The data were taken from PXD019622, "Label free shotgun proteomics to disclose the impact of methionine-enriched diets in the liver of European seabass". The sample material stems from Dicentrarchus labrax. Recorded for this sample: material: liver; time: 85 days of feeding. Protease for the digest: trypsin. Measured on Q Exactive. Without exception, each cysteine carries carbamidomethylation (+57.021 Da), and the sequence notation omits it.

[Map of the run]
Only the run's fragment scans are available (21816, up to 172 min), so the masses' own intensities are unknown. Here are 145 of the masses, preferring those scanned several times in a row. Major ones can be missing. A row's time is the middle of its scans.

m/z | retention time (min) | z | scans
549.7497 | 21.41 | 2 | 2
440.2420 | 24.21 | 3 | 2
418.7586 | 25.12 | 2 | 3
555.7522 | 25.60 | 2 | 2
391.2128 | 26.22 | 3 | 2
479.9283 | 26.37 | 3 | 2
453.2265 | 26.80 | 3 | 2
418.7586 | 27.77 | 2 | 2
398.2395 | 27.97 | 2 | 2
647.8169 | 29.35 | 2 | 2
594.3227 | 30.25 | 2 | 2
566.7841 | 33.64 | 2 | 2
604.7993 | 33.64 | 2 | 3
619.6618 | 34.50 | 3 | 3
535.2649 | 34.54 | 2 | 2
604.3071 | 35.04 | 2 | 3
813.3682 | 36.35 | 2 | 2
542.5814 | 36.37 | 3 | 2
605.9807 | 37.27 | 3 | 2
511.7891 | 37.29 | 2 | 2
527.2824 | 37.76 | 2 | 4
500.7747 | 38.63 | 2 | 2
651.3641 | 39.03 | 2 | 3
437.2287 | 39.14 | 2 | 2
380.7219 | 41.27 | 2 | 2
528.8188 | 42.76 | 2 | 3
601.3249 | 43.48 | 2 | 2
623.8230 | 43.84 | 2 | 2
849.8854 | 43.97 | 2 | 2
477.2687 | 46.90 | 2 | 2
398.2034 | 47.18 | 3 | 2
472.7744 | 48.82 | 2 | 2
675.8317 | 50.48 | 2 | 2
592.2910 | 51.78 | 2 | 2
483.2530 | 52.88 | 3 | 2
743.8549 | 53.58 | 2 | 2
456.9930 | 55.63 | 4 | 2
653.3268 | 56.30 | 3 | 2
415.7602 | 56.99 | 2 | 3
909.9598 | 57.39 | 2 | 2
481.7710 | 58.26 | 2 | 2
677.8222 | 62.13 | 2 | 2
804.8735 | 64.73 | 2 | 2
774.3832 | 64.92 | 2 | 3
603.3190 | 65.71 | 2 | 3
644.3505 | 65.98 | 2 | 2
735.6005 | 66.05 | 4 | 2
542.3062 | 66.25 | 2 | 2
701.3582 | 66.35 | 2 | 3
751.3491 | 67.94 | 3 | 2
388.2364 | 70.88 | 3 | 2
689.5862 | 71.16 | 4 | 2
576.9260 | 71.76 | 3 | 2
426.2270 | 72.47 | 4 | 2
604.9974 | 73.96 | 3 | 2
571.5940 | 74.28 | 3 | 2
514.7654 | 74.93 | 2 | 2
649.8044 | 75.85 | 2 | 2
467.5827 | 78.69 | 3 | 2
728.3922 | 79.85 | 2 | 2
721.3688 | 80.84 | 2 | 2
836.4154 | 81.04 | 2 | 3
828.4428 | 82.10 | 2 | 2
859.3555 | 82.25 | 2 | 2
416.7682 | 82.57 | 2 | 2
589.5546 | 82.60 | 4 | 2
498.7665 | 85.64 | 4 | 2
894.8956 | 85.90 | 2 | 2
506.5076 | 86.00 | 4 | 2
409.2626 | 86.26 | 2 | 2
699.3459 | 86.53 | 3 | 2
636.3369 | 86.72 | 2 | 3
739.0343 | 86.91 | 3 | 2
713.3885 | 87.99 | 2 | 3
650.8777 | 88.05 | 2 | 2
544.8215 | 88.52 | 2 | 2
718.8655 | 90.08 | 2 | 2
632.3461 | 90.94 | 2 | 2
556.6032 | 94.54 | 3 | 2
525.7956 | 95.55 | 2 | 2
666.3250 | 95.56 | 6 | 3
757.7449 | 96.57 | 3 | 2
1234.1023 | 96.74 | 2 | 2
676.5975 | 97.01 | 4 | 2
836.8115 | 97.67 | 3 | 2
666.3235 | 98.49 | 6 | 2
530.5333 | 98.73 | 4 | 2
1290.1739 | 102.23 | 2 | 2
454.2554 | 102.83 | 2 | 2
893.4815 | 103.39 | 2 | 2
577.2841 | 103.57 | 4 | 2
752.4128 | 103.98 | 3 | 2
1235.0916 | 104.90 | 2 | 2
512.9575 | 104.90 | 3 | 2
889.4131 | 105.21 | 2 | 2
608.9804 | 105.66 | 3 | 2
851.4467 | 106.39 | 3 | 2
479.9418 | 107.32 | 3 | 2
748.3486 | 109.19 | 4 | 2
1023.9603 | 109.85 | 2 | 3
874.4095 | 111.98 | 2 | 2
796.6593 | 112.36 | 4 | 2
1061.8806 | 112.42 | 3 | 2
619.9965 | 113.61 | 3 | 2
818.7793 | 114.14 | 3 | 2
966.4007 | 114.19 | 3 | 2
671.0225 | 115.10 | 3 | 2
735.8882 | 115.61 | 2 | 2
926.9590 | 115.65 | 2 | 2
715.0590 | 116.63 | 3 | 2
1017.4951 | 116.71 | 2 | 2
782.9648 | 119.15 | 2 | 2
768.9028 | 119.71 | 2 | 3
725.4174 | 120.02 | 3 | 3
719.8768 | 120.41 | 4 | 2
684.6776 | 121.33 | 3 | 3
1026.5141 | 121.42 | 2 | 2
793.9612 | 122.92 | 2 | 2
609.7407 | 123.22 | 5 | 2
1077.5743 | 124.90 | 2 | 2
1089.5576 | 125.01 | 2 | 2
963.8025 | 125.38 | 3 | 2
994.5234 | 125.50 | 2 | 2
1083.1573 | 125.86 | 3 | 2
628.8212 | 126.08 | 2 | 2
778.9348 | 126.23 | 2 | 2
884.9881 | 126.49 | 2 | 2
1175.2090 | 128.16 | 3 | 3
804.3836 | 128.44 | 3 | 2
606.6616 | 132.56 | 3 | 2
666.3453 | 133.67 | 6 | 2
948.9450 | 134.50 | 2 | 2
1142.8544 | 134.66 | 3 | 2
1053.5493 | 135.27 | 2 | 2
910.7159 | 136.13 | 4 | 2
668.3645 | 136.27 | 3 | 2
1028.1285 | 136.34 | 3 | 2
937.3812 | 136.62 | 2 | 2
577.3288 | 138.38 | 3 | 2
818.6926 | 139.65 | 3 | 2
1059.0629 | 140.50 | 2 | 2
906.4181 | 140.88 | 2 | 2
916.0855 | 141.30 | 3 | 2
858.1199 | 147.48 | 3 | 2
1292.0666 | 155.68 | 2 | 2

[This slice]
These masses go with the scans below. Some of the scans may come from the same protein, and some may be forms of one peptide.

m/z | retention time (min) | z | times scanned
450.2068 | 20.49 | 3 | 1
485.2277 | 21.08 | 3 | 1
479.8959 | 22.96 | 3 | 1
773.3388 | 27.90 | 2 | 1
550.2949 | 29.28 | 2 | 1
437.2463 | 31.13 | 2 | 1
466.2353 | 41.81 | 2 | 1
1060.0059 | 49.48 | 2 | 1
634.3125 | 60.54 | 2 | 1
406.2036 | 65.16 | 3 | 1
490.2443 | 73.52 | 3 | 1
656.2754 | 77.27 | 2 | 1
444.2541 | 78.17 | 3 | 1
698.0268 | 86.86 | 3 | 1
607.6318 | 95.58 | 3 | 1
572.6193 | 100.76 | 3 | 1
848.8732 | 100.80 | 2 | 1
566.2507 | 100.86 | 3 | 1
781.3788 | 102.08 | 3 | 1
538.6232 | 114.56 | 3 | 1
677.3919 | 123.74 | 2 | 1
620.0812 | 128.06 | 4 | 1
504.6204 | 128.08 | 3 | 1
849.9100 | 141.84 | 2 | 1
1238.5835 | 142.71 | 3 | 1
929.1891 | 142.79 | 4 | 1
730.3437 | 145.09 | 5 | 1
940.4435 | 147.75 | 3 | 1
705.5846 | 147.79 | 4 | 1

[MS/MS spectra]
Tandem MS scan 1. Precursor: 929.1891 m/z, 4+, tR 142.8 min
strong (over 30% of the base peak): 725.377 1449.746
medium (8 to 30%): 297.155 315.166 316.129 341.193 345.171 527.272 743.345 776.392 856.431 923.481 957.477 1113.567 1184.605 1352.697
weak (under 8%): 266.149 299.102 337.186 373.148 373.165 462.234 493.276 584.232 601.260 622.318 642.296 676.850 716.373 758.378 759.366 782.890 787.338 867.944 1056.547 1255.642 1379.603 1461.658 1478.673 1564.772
Assigned peaks:
266.149  PPA internal
297.155  b3-H2O
315.166  b3
316.129  WE internal
337.186  PPAA internal
341.193  y3
345.171  WW-CO internal
373.148  WEG internal
373.165  WW internal
462.234  b4
493.276  PPAAGV internal
527.272  y4
642.296  y5
676.850  y13++
716.373  y14-H2O++
725.377  y14++
743.345  y6
758.378  b7-H2O
759.366  b7-NH3
776.392  b7
782.890  y15++
856.431  y7
867.944  y17++
957.477  y8
1056.547  y9
1113.567  y10
1184.605  y11
1255.642  y12
1352.697  y13
1379.603  b14
1449.746  y14
1461.658  b15-NH3
1478.673  b15
1564.772  y15
Plausible peptides:
- NTVFTNVGETSDGGVWWEGLDPPAAGVTLTDWHGK (confident)

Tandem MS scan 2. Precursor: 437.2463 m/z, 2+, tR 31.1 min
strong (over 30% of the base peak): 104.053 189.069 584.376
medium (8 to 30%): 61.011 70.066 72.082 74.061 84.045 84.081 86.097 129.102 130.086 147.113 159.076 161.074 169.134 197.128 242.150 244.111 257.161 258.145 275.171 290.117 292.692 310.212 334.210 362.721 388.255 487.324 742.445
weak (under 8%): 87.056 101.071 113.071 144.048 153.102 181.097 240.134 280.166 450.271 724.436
Assigned peaks:
70.066  imm(P)
72.082  imm(V)
74.061  imm(T)
84.045  imm(Q-NH3)
84.081  imm(K-NH3)
86.097  imm(L/I)
101.071  imm(Q)
104.053  imm(M)
129.102  y1-H2O
130.086  y1-NH3
147.113  y1
159.076  GT internal
161.074  a2
169.134  PV-CO internal
189.069  b2
197.128  PV internal
242.150  LQ internal
257.161  y2-H2O
258.145  y2-NH3
275.171  y2
290.117  b3
292.692  y5++
310.212  PVL internal
334.210  y6-H2O++
362.721  y7-H2O++
388.255  y3
487.324  y4
584.376  y5
724.436  y7-H2O
742.445  y7
Plausible peptides:
- MGTPVLQK (confident)

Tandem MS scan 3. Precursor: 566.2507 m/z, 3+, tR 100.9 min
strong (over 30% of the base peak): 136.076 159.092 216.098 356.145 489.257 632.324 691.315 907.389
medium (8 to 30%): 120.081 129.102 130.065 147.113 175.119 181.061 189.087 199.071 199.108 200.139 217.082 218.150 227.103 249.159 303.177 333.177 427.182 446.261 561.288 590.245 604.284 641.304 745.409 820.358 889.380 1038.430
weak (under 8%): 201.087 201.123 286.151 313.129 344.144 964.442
Assigned peaks:
159.092  imm(W)
175.119  y1
189.087  SE-CO internal
199.071  b2-NH3
216.098  b2
217.082  SE internal
286.151  y2-NH3
303.177  y2
489.257  y3
604.284  y4
641.304  b6-H2O
691.315  y5
820.358  y6
889.380  y7-H2O
907.389  y7
1038.430  y8
Plausible peptides:
- SQLGSWMSESDWQR (confident)

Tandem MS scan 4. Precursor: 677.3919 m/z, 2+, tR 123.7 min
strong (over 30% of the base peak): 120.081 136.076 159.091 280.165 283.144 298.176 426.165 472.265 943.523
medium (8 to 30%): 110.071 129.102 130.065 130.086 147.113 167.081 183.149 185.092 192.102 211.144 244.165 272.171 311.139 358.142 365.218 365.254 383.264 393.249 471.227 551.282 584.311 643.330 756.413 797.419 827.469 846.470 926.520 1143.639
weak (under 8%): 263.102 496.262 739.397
Assigned peaks:
120.081  imm(F)
129.102  y1-H2O
130.086  y1-NH3
147.113  y1
167.081  PS-H2O internal
183.149  a2
185.092  PS internal
211.144  b2
263.102  DF internal
280.165  b3-H2O
298.176  b3
365.218  PPAV internal
393.249  y3
472.265  y9++
551.282  PPAVAD internal
846.470  y8
943.523  y9
1143.639  y11
Plausible peptides:
- IPSLPPAVADFVK (confident)

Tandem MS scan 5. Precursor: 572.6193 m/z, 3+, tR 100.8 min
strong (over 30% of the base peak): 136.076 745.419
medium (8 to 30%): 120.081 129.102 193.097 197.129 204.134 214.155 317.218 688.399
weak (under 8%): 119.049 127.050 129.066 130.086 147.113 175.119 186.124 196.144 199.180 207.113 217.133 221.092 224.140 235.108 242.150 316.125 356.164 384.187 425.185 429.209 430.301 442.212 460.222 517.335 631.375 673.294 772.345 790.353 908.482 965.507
Assigned peaks:
120.081  imm(F)
129.102  y1-H2O
130.086  y1-NH3
136.076  imm(Y)
147.113  y1
186.124  y2-H2O
193.097  GY-CO internal
204.134  y2
207.113  SF-CO internal
214.155  a2
221.092  GY internal
224.140  b2-H2O
235.108  SF internal
242.150  b2
316.125  GGNS internal
317.218  y3
356.164  b3-NH3
430.301  y4
442.212  b4-H2O
460.222  b4
517.335  y5
631.375  y6
688.399  y7
745.419  y8
790.353  b8-H2O
908.482  y9
965.507  y10
Plausible peptides:
- QIMSFGSGYGGNSLLGK (confident)

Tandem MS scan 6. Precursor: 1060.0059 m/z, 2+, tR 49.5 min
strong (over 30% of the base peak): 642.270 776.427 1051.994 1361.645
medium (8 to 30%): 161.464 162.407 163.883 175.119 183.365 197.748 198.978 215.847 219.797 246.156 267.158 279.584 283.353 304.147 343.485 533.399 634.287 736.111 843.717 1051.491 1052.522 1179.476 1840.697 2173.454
Assigned peaks:
175.119  y1
246.156  y2
642.270  b6-NH3
776.427  y7
1051.491  prec-NH3++
1051.994  prec-NH3++ isotope
1361.645  y12
Plausible peptides:
- QVSSQEVGHDEFSTQTLAR (fairly confident)

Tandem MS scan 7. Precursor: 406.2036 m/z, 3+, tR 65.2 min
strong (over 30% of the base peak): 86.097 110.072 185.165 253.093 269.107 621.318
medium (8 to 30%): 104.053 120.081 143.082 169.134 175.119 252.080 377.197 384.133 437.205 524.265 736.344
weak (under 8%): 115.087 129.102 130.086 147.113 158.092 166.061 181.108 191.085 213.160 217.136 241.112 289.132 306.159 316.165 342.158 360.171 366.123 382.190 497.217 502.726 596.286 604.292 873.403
Assigned peaks:
86.097  imm(L/I)
104.053  imm(M)
110.072  imm(H)
120.081  imm(F)
158.092  y1-NH3
175.119  y1
185.165  a2
213.160  b2
241.112  MH-CO internal
253.093  HD internal
269.107  MH internal
289.132  y2-NH3
306.159  y2
316.165  PFA internal
360.171  y3-NH3
377.197  y3
382.190  IMH internal
384.133  MHD internal
437.205  y7++
497.217  IMHD internal
502.726  y8++
524.265  y4
596.286  b5
604.292  y5-NH3
621.318  y5
736.344  y6
873.403  y7
Plausible peptides:
- VIMHDPFAMR (confident)

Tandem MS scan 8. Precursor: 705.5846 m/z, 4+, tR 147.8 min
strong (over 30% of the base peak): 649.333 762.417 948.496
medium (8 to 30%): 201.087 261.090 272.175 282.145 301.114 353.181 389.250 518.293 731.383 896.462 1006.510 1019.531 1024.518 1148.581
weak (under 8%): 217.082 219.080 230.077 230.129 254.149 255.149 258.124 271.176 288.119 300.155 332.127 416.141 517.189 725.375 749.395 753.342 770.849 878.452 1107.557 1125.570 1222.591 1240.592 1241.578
Assigned peaks:
201.087  b2
217.082  TD internal
230.077  ND internal
230.129  AW-CO internal
258.124  AW internal
261.090  ME internal
271.176  y2-NH3
282.145  b3-H2O
288.119  TDA internal
300.155  b3
301.114  DAN internal
332.127  MEA internal
353.181  b4-H2O
389.250  y3
416.141  DAND internal
518.293  y4
649.333  y5
731.383  b7-H2O
749.395  b7
762.417  y6
770.849  b14++
878.452  b8-H2O
896.462  b8
948.496  y7
1006.510  b9-H2O
1019.531  y8
1024.518  b9
1107.557  b10-H2O
1125.570  b10
1148.581  y9
1222.591  b11-H2O
1240.592  b11
Plausible peptides:
- EAVALHQFQTDANDMEAWIMETLR (confident)

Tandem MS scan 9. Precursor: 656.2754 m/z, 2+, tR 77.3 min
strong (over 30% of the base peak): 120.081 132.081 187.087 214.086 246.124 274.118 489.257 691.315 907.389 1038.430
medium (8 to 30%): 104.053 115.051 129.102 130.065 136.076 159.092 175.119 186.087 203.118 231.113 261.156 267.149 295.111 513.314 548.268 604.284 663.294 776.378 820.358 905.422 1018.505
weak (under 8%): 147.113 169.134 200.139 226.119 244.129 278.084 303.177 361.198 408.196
Relative to scan 3, this peptide measures about 385.19 Da lighter. Recurring here: scan 3's y1, y2, y3, y4, y5, y6, y7 and y8.
Assigned peaks:
104.053  imm(M)
159.092  imm(W)
175.119  y1
246.124  a2
274.118  b2
303.177  y2
489.257  y3
604.284  y4
691.315  y5
820.358  y6
907.389  y7
1038.430  y8
Plausible peptides:
- SWMSESDWQR (confident)

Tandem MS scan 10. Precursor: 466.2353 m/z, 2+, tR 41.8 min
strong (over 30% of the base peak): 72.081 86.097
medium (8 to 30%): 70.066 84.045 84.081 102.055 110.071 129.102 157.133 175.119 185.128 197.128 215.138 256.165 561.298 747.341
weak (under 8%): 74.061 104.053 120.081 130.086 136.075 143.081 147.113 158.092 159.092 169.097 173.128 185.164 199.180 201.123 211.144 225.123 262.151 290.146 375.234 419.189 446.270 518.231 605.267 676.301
Assigned peaks:
84.045  imm(E-H2O)
86.097  imm(L/I)
102.055  imm(E)
143.081  AA internal
157.133  a2
158.092  y1-NH3
159.092  imm(W)
175.119  y1
185.128  b2
256.165  b3
290.146  y2
419.189  y3
605.267  y4
676.301  y5
747.341  y6
Plausible peptides:
- LAAAWEDR (confident)

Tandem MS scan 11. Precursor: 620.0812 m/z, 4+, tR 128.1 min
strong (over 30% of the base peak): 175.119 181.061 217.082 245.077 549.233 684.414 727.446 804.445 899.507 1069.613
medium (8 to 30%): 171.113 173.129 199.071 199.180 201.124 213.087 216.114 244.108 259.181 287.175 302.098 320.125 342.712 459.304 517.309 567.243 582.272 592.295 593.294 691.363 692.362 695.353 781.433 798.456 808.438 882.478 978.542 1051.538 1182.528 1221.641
Assigned peaks:
171.113  LG internal
175.119  y1
216.114  GW-CO internal
217.082  a2
244.108  GW internal
245.077  b2
302.098  b3
342.712  y6++
459.304  y4
684.414  y6
781.433  y7-NH3
798.456  y7
882.478  y8-NH3
899.507  y8
1069.613  y10
1182.528  b10
Plausible peptides:
- DEGWLAEHMLILGITNPQGVKR (fairly confident)

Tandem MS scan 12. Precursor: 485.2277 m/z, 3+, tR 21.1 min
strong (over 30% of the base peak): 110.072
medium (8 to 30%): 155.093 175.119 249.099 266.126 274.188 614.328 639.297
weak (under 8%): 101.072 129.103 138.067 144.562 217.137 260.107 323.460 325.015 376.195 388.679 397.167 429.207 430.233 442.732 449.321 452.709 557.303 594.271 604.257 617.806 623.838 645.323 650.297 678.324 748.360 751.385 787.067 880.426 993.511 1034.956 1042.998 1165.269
Assigned peaks:
101.072  imm(Q)
110.072  imm(H)
175.119  y1
249.099  b2-NH3
260.107  QM internal
266.126  b2
274.188  y2
388.679  b6++
397.167  b3
452.709  b7++
614.328  y5-CH4SO
639.297  b5
650.297  y10-NH3++
678.324  y5
751.385  y6-CH4SO
880.426  y7-CH4SO
993.511  y8-CH4SO
Plausible peptides:
- HQMLEHQM[Oxidation]EVR (confident)

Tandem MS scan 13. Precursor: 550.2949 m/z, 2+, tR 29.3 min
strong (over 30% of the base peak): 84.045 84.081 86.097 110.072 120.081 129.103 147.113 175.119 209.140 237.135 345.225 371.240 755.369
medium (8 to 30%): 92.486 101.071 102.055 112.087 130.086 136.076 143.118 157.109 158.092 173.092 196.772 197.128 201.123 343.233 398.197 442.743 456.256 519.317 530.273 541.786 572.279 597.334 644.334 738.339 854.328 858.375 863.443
Assigned peaks:
84.045  imm(E-H2O)
86.097  imm(L/I)
102.055  imm(E)
112.087  imm(R-NH3)
157.109  y1-H2O
158.092  y1-NH3
175.119  y1
345.225  y3
456.256  b4
541.786  prec-NH3++
644.334  y6
738.339  b7-NH3
755.369  b7
Plausible peptides:
- REGLPSDLGR (fairly confident)

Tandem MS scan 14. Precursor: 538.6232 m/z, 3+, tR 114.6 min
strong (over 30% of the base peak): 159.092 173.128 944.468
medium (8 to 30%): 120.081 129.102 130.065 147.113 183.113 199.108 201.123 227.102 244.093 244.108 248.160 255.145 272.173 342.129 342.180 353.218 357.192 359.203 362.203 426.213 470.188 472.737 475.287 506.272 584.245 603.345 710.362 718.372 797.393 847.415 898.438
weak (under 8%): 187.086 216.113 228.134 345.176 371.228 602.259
Assigned peaks:
129.102  y1-H2O
147.113  y1
159.092  imm(W)
173.128  a2
183.113  b2-H2O
199.108  PE-CO internal
201.123  b2
216.113  GW-CO internal
227.102  PE internal
228.134  IN internal
244.093  DGA internal
244.108  GW internal
248.160  y2
342.129  PED internal
345.176  y3-NH3
353.218  b4-H2O
357.192  IGW internal
362.203  y3
371.228  b4
470.188  PEDGA internal
472.737  y9++
475.287  y4
603.345  y6
718.372  y7
847.415  y8
944.468  y9
Plausible peptides:
- SIIGWLPEDGAINTK (confident)

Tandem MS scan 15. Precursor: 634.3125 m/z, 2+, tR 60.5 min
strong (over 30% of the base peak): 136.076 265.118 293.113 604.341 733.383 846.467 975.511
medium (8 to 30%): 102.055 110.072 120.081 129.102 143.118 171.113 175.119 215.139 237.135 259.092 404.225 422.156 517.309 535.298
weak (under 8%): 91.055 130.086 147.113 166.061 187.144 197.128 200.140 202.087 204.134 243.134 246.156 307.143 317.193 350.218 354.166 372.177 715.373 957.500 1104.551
Assigned peaks:
102.055  imm(E)
136.076  imm(Y)
175.119  y1
215.139  EL-CO internal
243.134  EL internal
246.156  y2
259.092  EE internal
265.118  a2
293.113  b2
317.193  y3
354.166  EEL-H2O internal
372.177  EEL internal
404.225  y4
422.156  b3
517.309  y5
604.341  y6
715.373  y7-H2O
733.383  y7
846.467  y8
957.500  y9-H2O
975.511  y9
1104.551  y10
Plausible peptides:
- YEELESLSAAR (confident)

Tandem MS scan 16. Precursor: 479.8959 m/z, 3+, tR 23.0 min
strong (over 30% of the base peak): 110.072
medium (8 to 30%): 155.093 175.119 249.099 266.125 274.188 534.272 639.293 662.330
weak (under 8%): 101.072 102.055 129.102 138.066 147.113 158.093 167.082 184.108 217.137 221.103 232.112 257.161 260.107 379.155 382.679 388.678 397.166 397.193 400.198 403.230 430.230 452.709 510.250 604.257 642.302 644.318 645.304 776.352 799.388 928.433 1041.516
Compared with scan 12, this peptide measures about 16.00 Da lighter. The peaks in common include that scan's b2, b3, b5, b6++, b7++, y1 and y2. Shifted by that mass: that scan's y5 to 662.330.
Assigned peaks:
101.072  imm(Q)
102.055  imm(E)
110.072  imm(H)
158.093  y1-NH3
175.119  y1
232.112  QM-CO internal
249.099  b2-NH3
257.161  y2-NH3
260.107  QM internal
266.125  b2
274.188  y2
379.155  b3-H2O
388.678  b6++
397.166  b3
400.198  y6++
403.230  y3
452.709  b7++
510.250  b4
534.272  y4
639.293  b5
642.302  y10-NH3++
644.318  y5-H2O
645.304  y5-NH3
662.330  y5
776.352  b6
799.388  y6
928.433  y7
1041.516  y8
Plausible peptides:
- HQMLEHQMEVR (confident)

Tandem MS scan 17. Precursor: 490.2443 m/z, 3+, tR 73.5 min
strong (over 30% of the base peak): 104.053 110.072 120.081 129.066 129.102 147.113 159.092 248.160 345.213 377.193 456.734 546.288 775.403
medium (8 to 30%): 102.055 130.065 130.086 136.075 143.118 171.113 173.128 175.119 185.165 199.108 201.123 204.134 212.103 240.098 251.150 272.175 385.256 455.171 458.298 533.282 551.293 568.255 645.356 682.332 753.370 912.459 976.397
Assigned peaks:
102.055  a1
104.053  imm(M)
110.072  imm(H)
129.102  y1-H2O
130.086  y1-NH3
147.113  y1
159.092  imm(W)
171.113  PT-CO internal
199.108  PT internal
240.098  b2-H2O
248.160  y2
251.150  LH internal
345.213  y3
455.171  HGME internal
456.734  y8++
458.298  y4
775.403  y7
912.459  y8
Plausible peptides:
- EQWLHGMEIPTK (fairly confident)

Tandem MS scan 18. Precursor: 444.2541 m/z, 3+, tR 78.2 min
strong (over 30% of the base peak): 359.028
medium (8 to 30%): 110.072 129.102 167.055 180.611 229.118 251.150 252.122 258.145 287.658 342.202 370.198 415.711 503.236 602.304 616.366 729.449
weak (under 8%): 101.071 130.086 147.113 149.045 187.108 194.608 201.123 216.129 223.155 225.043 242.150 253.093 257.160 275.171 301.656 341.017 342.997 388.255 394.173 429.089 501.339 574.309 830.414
Assigned peaks:
101.071  imm(Q)
110.072  imm(H)
129.102  y1-H2O
130.086  y1-NH3
147.113  y1
194.608  b3++
201.123  LD-CO internal
223.155  a2
229.118  LD internal
242.150  LQ internal
251.150  b2
252.122  b4++
253.093  HD internal
257.160  y2-H2O
258.145  y2-NH3
275.171  y2
301.656  b5++
342.202  LDL internal
370.198  b3-H2O
388.255  y3
415.711  b7++
501.339  y4
503.236  b4
574.309  a5
602.304  b5
616.366  y5
729.449  y6
830.414  b7
Plausible peptides:
- HLHDVLDLLQK (confident)

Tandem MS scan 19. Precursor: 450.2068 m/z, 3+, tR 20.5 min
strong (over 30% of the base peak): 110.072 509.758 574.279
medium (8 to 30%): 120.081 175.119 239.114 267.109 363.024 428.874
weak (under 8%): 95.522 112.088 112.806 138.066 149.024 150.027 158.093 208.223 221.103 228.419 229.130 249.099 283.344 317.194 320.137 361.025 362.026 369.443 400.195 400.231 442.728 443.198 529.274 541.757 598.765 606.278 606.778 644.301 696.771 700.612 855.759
Assigned peaks:
110.072  imm(H)
112.088  imm(R-NH3)
120.081  imm(F)
158.093  y1-NH3
175.119  y1
229.130  y2-NH3
239.114  a2
249.099  b2-H2O
267.109  b2
317.194  y3
320.137  b3-H2O
400.231  y4-CH4SO
428.874  prec-CH4SO+++
443.198  b7++
509.758  y9-CH4SO++
529.274  y5-CH4SO
541.757  y9++
574.279  y10-CH4SO++
606.278  y10++
606.778  y10++ isotope
644.301  y6-CH4SO
Plausible peptides:
- HEAFRDEM[Oxidation]AAR (confident)

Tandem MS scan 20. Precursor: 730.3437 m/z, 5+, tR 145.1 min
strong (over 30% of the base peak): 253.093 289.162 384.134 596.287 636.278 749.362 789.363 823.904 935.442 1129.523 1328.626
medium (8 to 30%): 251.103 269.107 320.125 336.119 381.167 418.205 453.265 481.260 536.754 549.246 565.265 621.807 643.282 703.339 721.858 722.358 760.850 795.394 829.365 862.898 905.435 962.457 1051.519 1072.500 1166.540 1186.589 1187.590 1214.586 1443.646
Assigned peaks:
253.093  HD internal
269.107  MH internal
289.162  y2
320.125  FGD internal
336.119  GDY internal
381.167  GHW internal
384.134  MHD internal
418.205  y3
453.265  a4
481.260  b4
536.754  y8++
549.246  y4
565.265  y9++
596.287  b5
621.807  y10++
636.278  y5
703.339  y11++
721.858  b12++
722.358  b12++ isotope
749.362  y6
760.850  y12++
789.363  y13++
795.394  b13++
823.904  b14++
862.898  y14++
905.435  b15++
935.442  y7
962.457  b16++
1072.500  y8
1129.523  y9
Plausible peptides:
- VIMHDPFAMRPFFGYNFGDYLGHWLSMENR (confident)

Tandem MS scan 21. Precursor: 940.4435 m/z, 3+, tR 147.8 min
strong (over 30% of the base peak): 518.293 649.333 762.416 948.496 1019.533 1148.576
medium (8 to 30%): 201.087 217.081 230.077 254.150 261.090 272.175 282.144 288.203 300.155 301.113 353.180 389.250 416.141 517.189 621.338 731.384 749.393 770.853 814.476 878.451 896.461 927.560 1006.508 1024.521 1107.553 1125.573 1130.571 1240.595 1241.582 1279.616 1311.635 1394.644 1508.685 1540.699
Same neutral mass as scan 8, in a different charge state and at about the same time. The peaks in common include that scan's b14++, y3, y4, y5, y6, y7, y8 and y9.
Assigned peaks:
201.087  b2
217.081  TD internal
230.077  ND internal
261.090  ME internal
282.144  b3-H2O
288.203  y2
300.155  b3
301.113  DAN internal
353.180  b4-H2O
389.250  y3
416.141  DAND internal
518.293  y4
621.338  b6
649.333  y5
731.384  b7-H2O
749.393  b7
762.416  y6
770.853  b14++
878.451  b8-H2O
896.461  b8
948.496  y7
1006.508  b9-H2O
1019.533  y8
1024.521  b9
1107.553  b10-H2O
1125.573  b10
1130.571  y9-H2O
1148.576  y9
1240.595  b11
1279.616  y10
1311.635  b12
1394.644  y11
1508.685  y12
1540.699  b14
Plausible peptides:
- EAVALHQFQTDANDMEAWIMETLR (confident)

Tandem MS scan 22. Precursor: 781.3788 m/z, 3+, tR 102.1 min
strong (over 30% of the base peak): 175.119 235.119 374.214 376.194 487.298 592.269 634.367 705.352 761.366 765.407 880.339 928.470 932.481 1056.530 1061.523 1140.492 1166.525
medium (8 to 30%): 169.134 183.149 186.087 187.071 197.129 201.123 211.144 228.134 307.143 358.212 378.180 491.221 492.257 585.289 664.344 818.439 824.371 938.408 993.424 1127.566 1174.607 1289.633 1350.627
Assigned peaks:
175.119  y1
228.134  b3
374.214  y3
487.298  y4
585.289  b6
634.367  y5
765.407  y6
928.470  y7
1056.530  y8
1127.566  y9
Plausible peptides:
- AVGEEVTQGQTDAQYMFLAQR (fairly confident)

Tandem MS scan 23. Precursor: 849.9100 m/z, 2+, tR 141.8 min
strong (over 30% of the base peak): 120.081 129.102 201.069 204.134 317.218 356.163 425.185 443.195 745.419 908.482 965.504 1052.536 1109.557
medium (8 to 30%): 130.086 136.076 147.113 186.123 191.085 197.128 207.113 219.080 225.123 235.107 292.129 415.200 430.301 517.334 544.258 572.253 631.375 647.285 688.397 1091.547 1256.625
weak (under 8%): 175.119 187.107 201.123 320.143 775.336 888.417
Compared with scan 5, this peptide measures about 17.03 Da lighter. Shared peaks include that scan's y3, y4, y5, y6, y7, y8, y9 and y10. Moved by the same mass: that scan's b2 to 225.123, b4 to 443.195.
Assigned peaks:
120.081  imm(F)
129.102  y1-H2O
130.086  y1-NH3
136.076  imm(Y)
147.113  y1
186.123  y2-H2O
187.107  y2-NH3
191.085  MS-CO internal
197.128  a2
201.069  MS-H2O internal
201.123  SL internal
204.134  y2
207.113  b2-H2O
219.080  MS internal
225.123  b2
235.107  SF internal
292.129  SFG internal
317.218  y3
356.163  b3
415.200  a4
425.185  b4-H2O
430.301  y4
443.195  b4
517.334  y5
572.253  b5-H2O
631.375  y6
647.285  b6
688.397  y7
745.419  y8
908.482  y9
965.504  y10
1052.536  y11
1091.547  y12-H2O
1109.557  y12
1256.625  y13
Plausible peptides:
- [Gln->pyro-Glu]-QIMSFGSGYGGNSLLGK (confident)

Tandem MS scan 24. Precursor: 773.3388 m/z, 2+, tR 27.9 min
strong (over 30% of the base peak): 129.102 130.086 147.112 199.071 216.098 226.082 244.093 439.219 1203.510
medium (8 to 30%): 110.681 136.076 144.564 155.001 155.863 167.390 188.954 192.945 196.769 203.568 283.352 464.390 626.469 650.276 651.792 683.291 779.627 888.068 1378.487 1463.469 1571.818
Assigned peaks:
129.102  y1-H2O
130.086  y1-NH3
136.076  imm(Y)
147.112  y1
216.098  a2
226.082  b2-H2O
244.093  b2
439.219  y3
651.792  y10++
683.291  y5
1203.510  y9
Plausible peptides:
- NEVDNYKEDYEK (fairly confident)

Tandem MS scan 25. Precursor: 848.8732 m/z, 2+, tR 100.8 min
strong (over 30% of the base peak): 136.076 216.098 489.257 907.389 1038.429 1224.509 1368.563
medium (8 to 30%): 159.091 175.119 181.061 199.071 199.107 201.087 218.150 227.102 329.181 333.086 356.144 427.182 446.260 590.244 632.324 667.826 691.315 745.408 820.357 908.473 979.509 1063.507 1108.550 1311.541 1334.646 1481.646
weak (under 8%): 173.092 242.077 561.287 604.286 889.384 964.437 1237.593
Same neutral mass as scan 3, in a different charge state and at about the same time. Shared peaks include that scan's b2, y1, y3, y4, y5, y6, y7 and y8.
Assigned peaks:
159.091  imm(W)
175.119  y1
199.071  b2-NH3
216.098  b2
329.181  b3
489.257  y3
604.286  y4
691.315  y5
820.357  y6
889.384  y7-H2O
907.389  y7
1038.429  y8
1224.509  y9
1311.541  y10
1368.563  y11
1481.646  y12
Plausible peptides:
- SQLGSWMSESDWQR (confident)

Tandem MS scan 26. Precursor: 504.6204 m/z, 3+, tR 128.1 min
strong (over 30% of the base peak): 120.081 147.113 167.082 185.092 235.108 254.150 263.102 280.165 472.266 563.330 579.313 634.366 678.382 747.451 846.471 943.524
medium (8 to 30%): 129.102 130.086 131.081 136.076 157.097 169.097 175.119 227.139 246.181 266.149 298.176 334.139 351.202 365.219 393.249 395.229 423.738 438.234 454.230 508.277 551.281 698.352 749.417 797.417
Relative to scan 4, the neutral mass is about 158.07 Da heavier. Recurring here: that scan's y1, y3, y8, y9 and y9++.
Assigned peaks:
120.081  imm(F)
129.102  y1-H2O
130.086  y1-NH3
131.081  a2
147.113  y1
157.097  PS-CO internal
167.082  PS-H2O internal
169.097  PA internal
185.092  PS internal
235.108  DF-CO internal
246.181  y2
254.150  b3-H2O
263.102  DF internal
266.149  PPA internal
280.165  SIP-H2O internal
298.176  SIP internal
334.139  ADF internal
351.202  b4-H2O
365.219  PPAV internal
393.249  y3
395.229  PSLP internal
423.738  y8++
438.234  b5-H2O
454.230  PAVAD internal
472.266  y9++
508.277  y4
551.281  PPAVAD internal
579.313  y5
678.382  y6
749.417  y7
846.471  y8
943.524  y9
Plausible peptides:
- ASIPSLPPAVADFVK (confident)

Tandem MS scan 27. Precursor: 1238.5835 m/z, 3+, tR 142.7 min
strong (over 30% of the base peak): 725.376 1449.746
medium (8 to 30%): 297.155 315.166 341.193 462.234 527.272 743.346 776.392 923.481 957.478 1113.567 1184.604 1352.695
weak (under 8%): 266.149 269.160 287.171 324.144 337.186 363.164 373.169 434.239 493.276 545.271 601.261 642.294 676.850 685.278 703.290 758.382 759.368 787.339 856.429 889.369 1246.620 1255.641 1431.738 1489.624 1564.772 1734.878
The same neutral mass as scan 1, at another charge and at about the same time. Shared peaks include that scan's y10, y11, y12, y13, y13++, y14, y14++ and y15.
Assigned peaks:
266.149  PPA internal
287.171  a3
297.155  b3-H2O
315.166  b3
324.144  WH internal
337.186  PPAA internal
341.193  y3
363.164  FTN internal
434.239  a4
462.234  b4
493.276  PPAAGV internal
527.272  y4
545.271  b5-H2O
642.294  y5
676.850  y13++
725.376  y14++
743.346  y6
758.382  b7-H2O
759.368  b7-NH3
776.392  b7
856.429  y7
957.478  y8
1113.567  y10
1184.604  y11
1255.641  y12
1352.695  y13
1431.738  y14-H2O
1449.746  y14
1564.772  y15
1734.878  y17
Plausible peptides:
- NTVFTNVGETSDGGVWWEGLDPPAAGVTLTDWHGK (fairly confident)

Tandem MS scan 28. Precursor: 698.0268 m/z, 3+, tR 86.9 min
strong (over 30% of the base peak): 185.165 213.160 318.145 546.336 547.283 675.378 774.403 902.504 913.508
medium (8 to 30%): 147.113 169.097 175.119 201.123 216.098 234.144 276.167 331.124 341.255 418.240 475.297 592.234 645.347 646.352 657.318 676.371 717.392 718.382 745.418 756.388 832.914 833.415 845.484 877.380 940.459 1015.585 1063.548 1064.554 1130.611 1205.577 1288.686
Assigned peaks:
147.113  y1
185.165  a2
213.160  b2
216.098  SQ internal
331.124  SQD internal
475.297  y4
546.336  y5
657.318  b6
675.378  y6
718.382  y14++
832.914  y16++
833.415  y16++ isotope
845.484  y8
902.504  y9
940.459  y18++
1015.585  y10
1130.611  y11
1288.686  y13
Plausible peptides:
- LVSQDNFGTDLGAVEAATRK (confident)

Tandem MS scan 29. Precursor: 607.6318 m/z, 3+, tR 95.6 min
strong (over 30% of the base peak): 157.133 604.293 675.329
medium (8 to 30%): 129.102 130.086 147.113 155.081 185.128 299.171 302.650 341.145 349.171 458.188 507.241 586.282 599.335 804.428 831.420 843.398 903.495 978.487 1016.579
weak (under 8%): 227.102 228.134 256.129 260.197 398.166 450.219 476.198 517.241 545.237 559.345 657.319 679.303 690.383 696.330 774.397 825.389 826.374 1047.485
Assigned peaks:
129.102  y1-H2O
130.086  y1-NH3
147.113  y1
155.081  PG internal
157.133  a2
185.128  b2
227.102  PE internal
228.134  IN internal
256.129  PGT internal
299.171  b3
302.650  y6++
341.145  NPE internal
349.171  y3
398.166  PENG internal
450.219  y4
458.188  PGTSD internal
507.241  y5
545.237  PENGF internal
586.282  y6-H2O
604.293  y6
657.319  y7-H2O
675.329  y7
679.303  b7-NH3
696.330  b7
774.397  y8
825.389  b8-H2O
826.374  b8-NH3
831.420  y9
843.398  b8
978.487  y10
1047.485  b10
Plausible peptides:
- AINPENGFFGVAPGTSDK (confident)
Probable second peptide in the scan: QALVNMGEILK, 2+, precursor 608.34. Ions: y2 260.197, y5 559.345, y6 690.383, y7 804.428, y8 903.495, y9 1016.579

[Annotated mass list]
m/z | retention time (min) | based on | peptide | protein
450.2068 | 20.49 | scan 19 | HEAFRDEM[Oxidation]AAR | sptbn2
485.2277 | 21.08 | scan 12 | HQMLEHQM[Oxidation]EVR | sptbn2
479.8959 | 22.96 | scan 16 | HQMLEHQMEVR | sptbn2
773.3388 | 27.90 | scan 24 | NEVDNYKEDYEK | sptbn2
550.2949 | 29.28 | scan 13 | REGLPSDLGR | sptbn2
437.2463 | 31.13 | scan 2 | MGTPVLQK | pck2
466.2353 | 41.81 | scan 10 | LAAAWEDR | sptbn2
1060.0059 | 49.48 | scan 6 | QVSSQEVGHDEFSTQTLAR | sptbn2
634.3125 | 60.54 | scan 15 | YEELESLSAAR | sptbn2
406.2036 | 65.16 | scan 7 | VIMHDPFAMR | pck2
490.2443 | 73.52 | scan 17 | EQWLHGMEIPTK | sptbn2
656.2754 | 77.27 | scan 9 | SWMSESDWQR | pck2
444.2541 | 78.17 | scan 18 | HLHDVLDLLQK | sptbn2
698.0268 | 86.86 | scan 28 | LVSQDNFGTDLGAVEAATRK | sptbn2
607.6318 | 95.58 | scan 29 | AINPENGFFGVAPGTSDK | pck2
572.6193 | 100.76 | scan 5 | QIMSFGSGYGGNSLLGK | pck2
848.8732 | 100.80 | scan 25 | SQLGSWMSESDWQR | pck2
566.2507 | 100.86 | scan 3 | SQLGSWMSESDWQR | pck2
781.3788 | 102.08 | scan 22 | AVGEEVTQGQTDAQYMFLAQR | sptbn2
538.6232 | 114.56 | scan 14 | SIIGWLPEDGAINTK | pck2
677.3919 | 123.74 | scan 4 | IPSLPPAVADFVK | pck2
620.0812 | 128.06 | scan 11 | DEGWLAEHMLILGITNPQGVKR | pck2
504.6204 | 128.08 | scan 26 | ASIPSLPPAVADFVK | pck2
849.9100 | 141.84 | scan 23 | [Gln->pyro-Glu]-QIMSFGSGYGGNSLLGK | pck2
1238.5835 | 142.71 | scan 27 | NTVFTNVGETSDGGVWWEGLDPPAAGVTLTDWHGK | pck2
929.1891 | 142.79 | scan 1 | NTVFTNVGETSDGGVWWEGLDPPAAGVTLTDWHGK | pck2
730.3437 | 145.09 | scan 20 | VIMHDPFAMRPFFGYNFGDYLGHWLSMENR | pck2
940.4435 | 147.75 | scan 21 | EAVALHQFQTDANDMEAWIMETLR | sptbn2
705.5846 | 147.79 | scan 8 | EAVALHQFQTDANDMEAWIMETLR | sptbn2

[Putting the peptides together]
- Scans 1, 2, 3, 4, 5, 7, 9, 11, 14, 20, 23, 25, 26, 27 and 29: 12 peptides of phosphoenolpyruvate carboxykinase (GTP) (pck2, A0A8C4DW15). These scans cover residues 46-60, 140-153, 205-212, 257-273, 287-308, 355-372, 384-418, 503-532 and 586-600 of its 655 residues.
- Scans 6, 8, 10, 12, 13, 15, 16, 17, 18, 19, 21, 22, 24 and 28: 12 peptides of Spectrin beta chain (sptbn2, A0A8C4DBY1). These scans cover residues 482-501, 597-607, 718-728, 780-822, 869-879, 907-918, 1147-1158, 1161-1181, 1460-1470, 1862-1871 and 2102-2109 of its 2388 residues.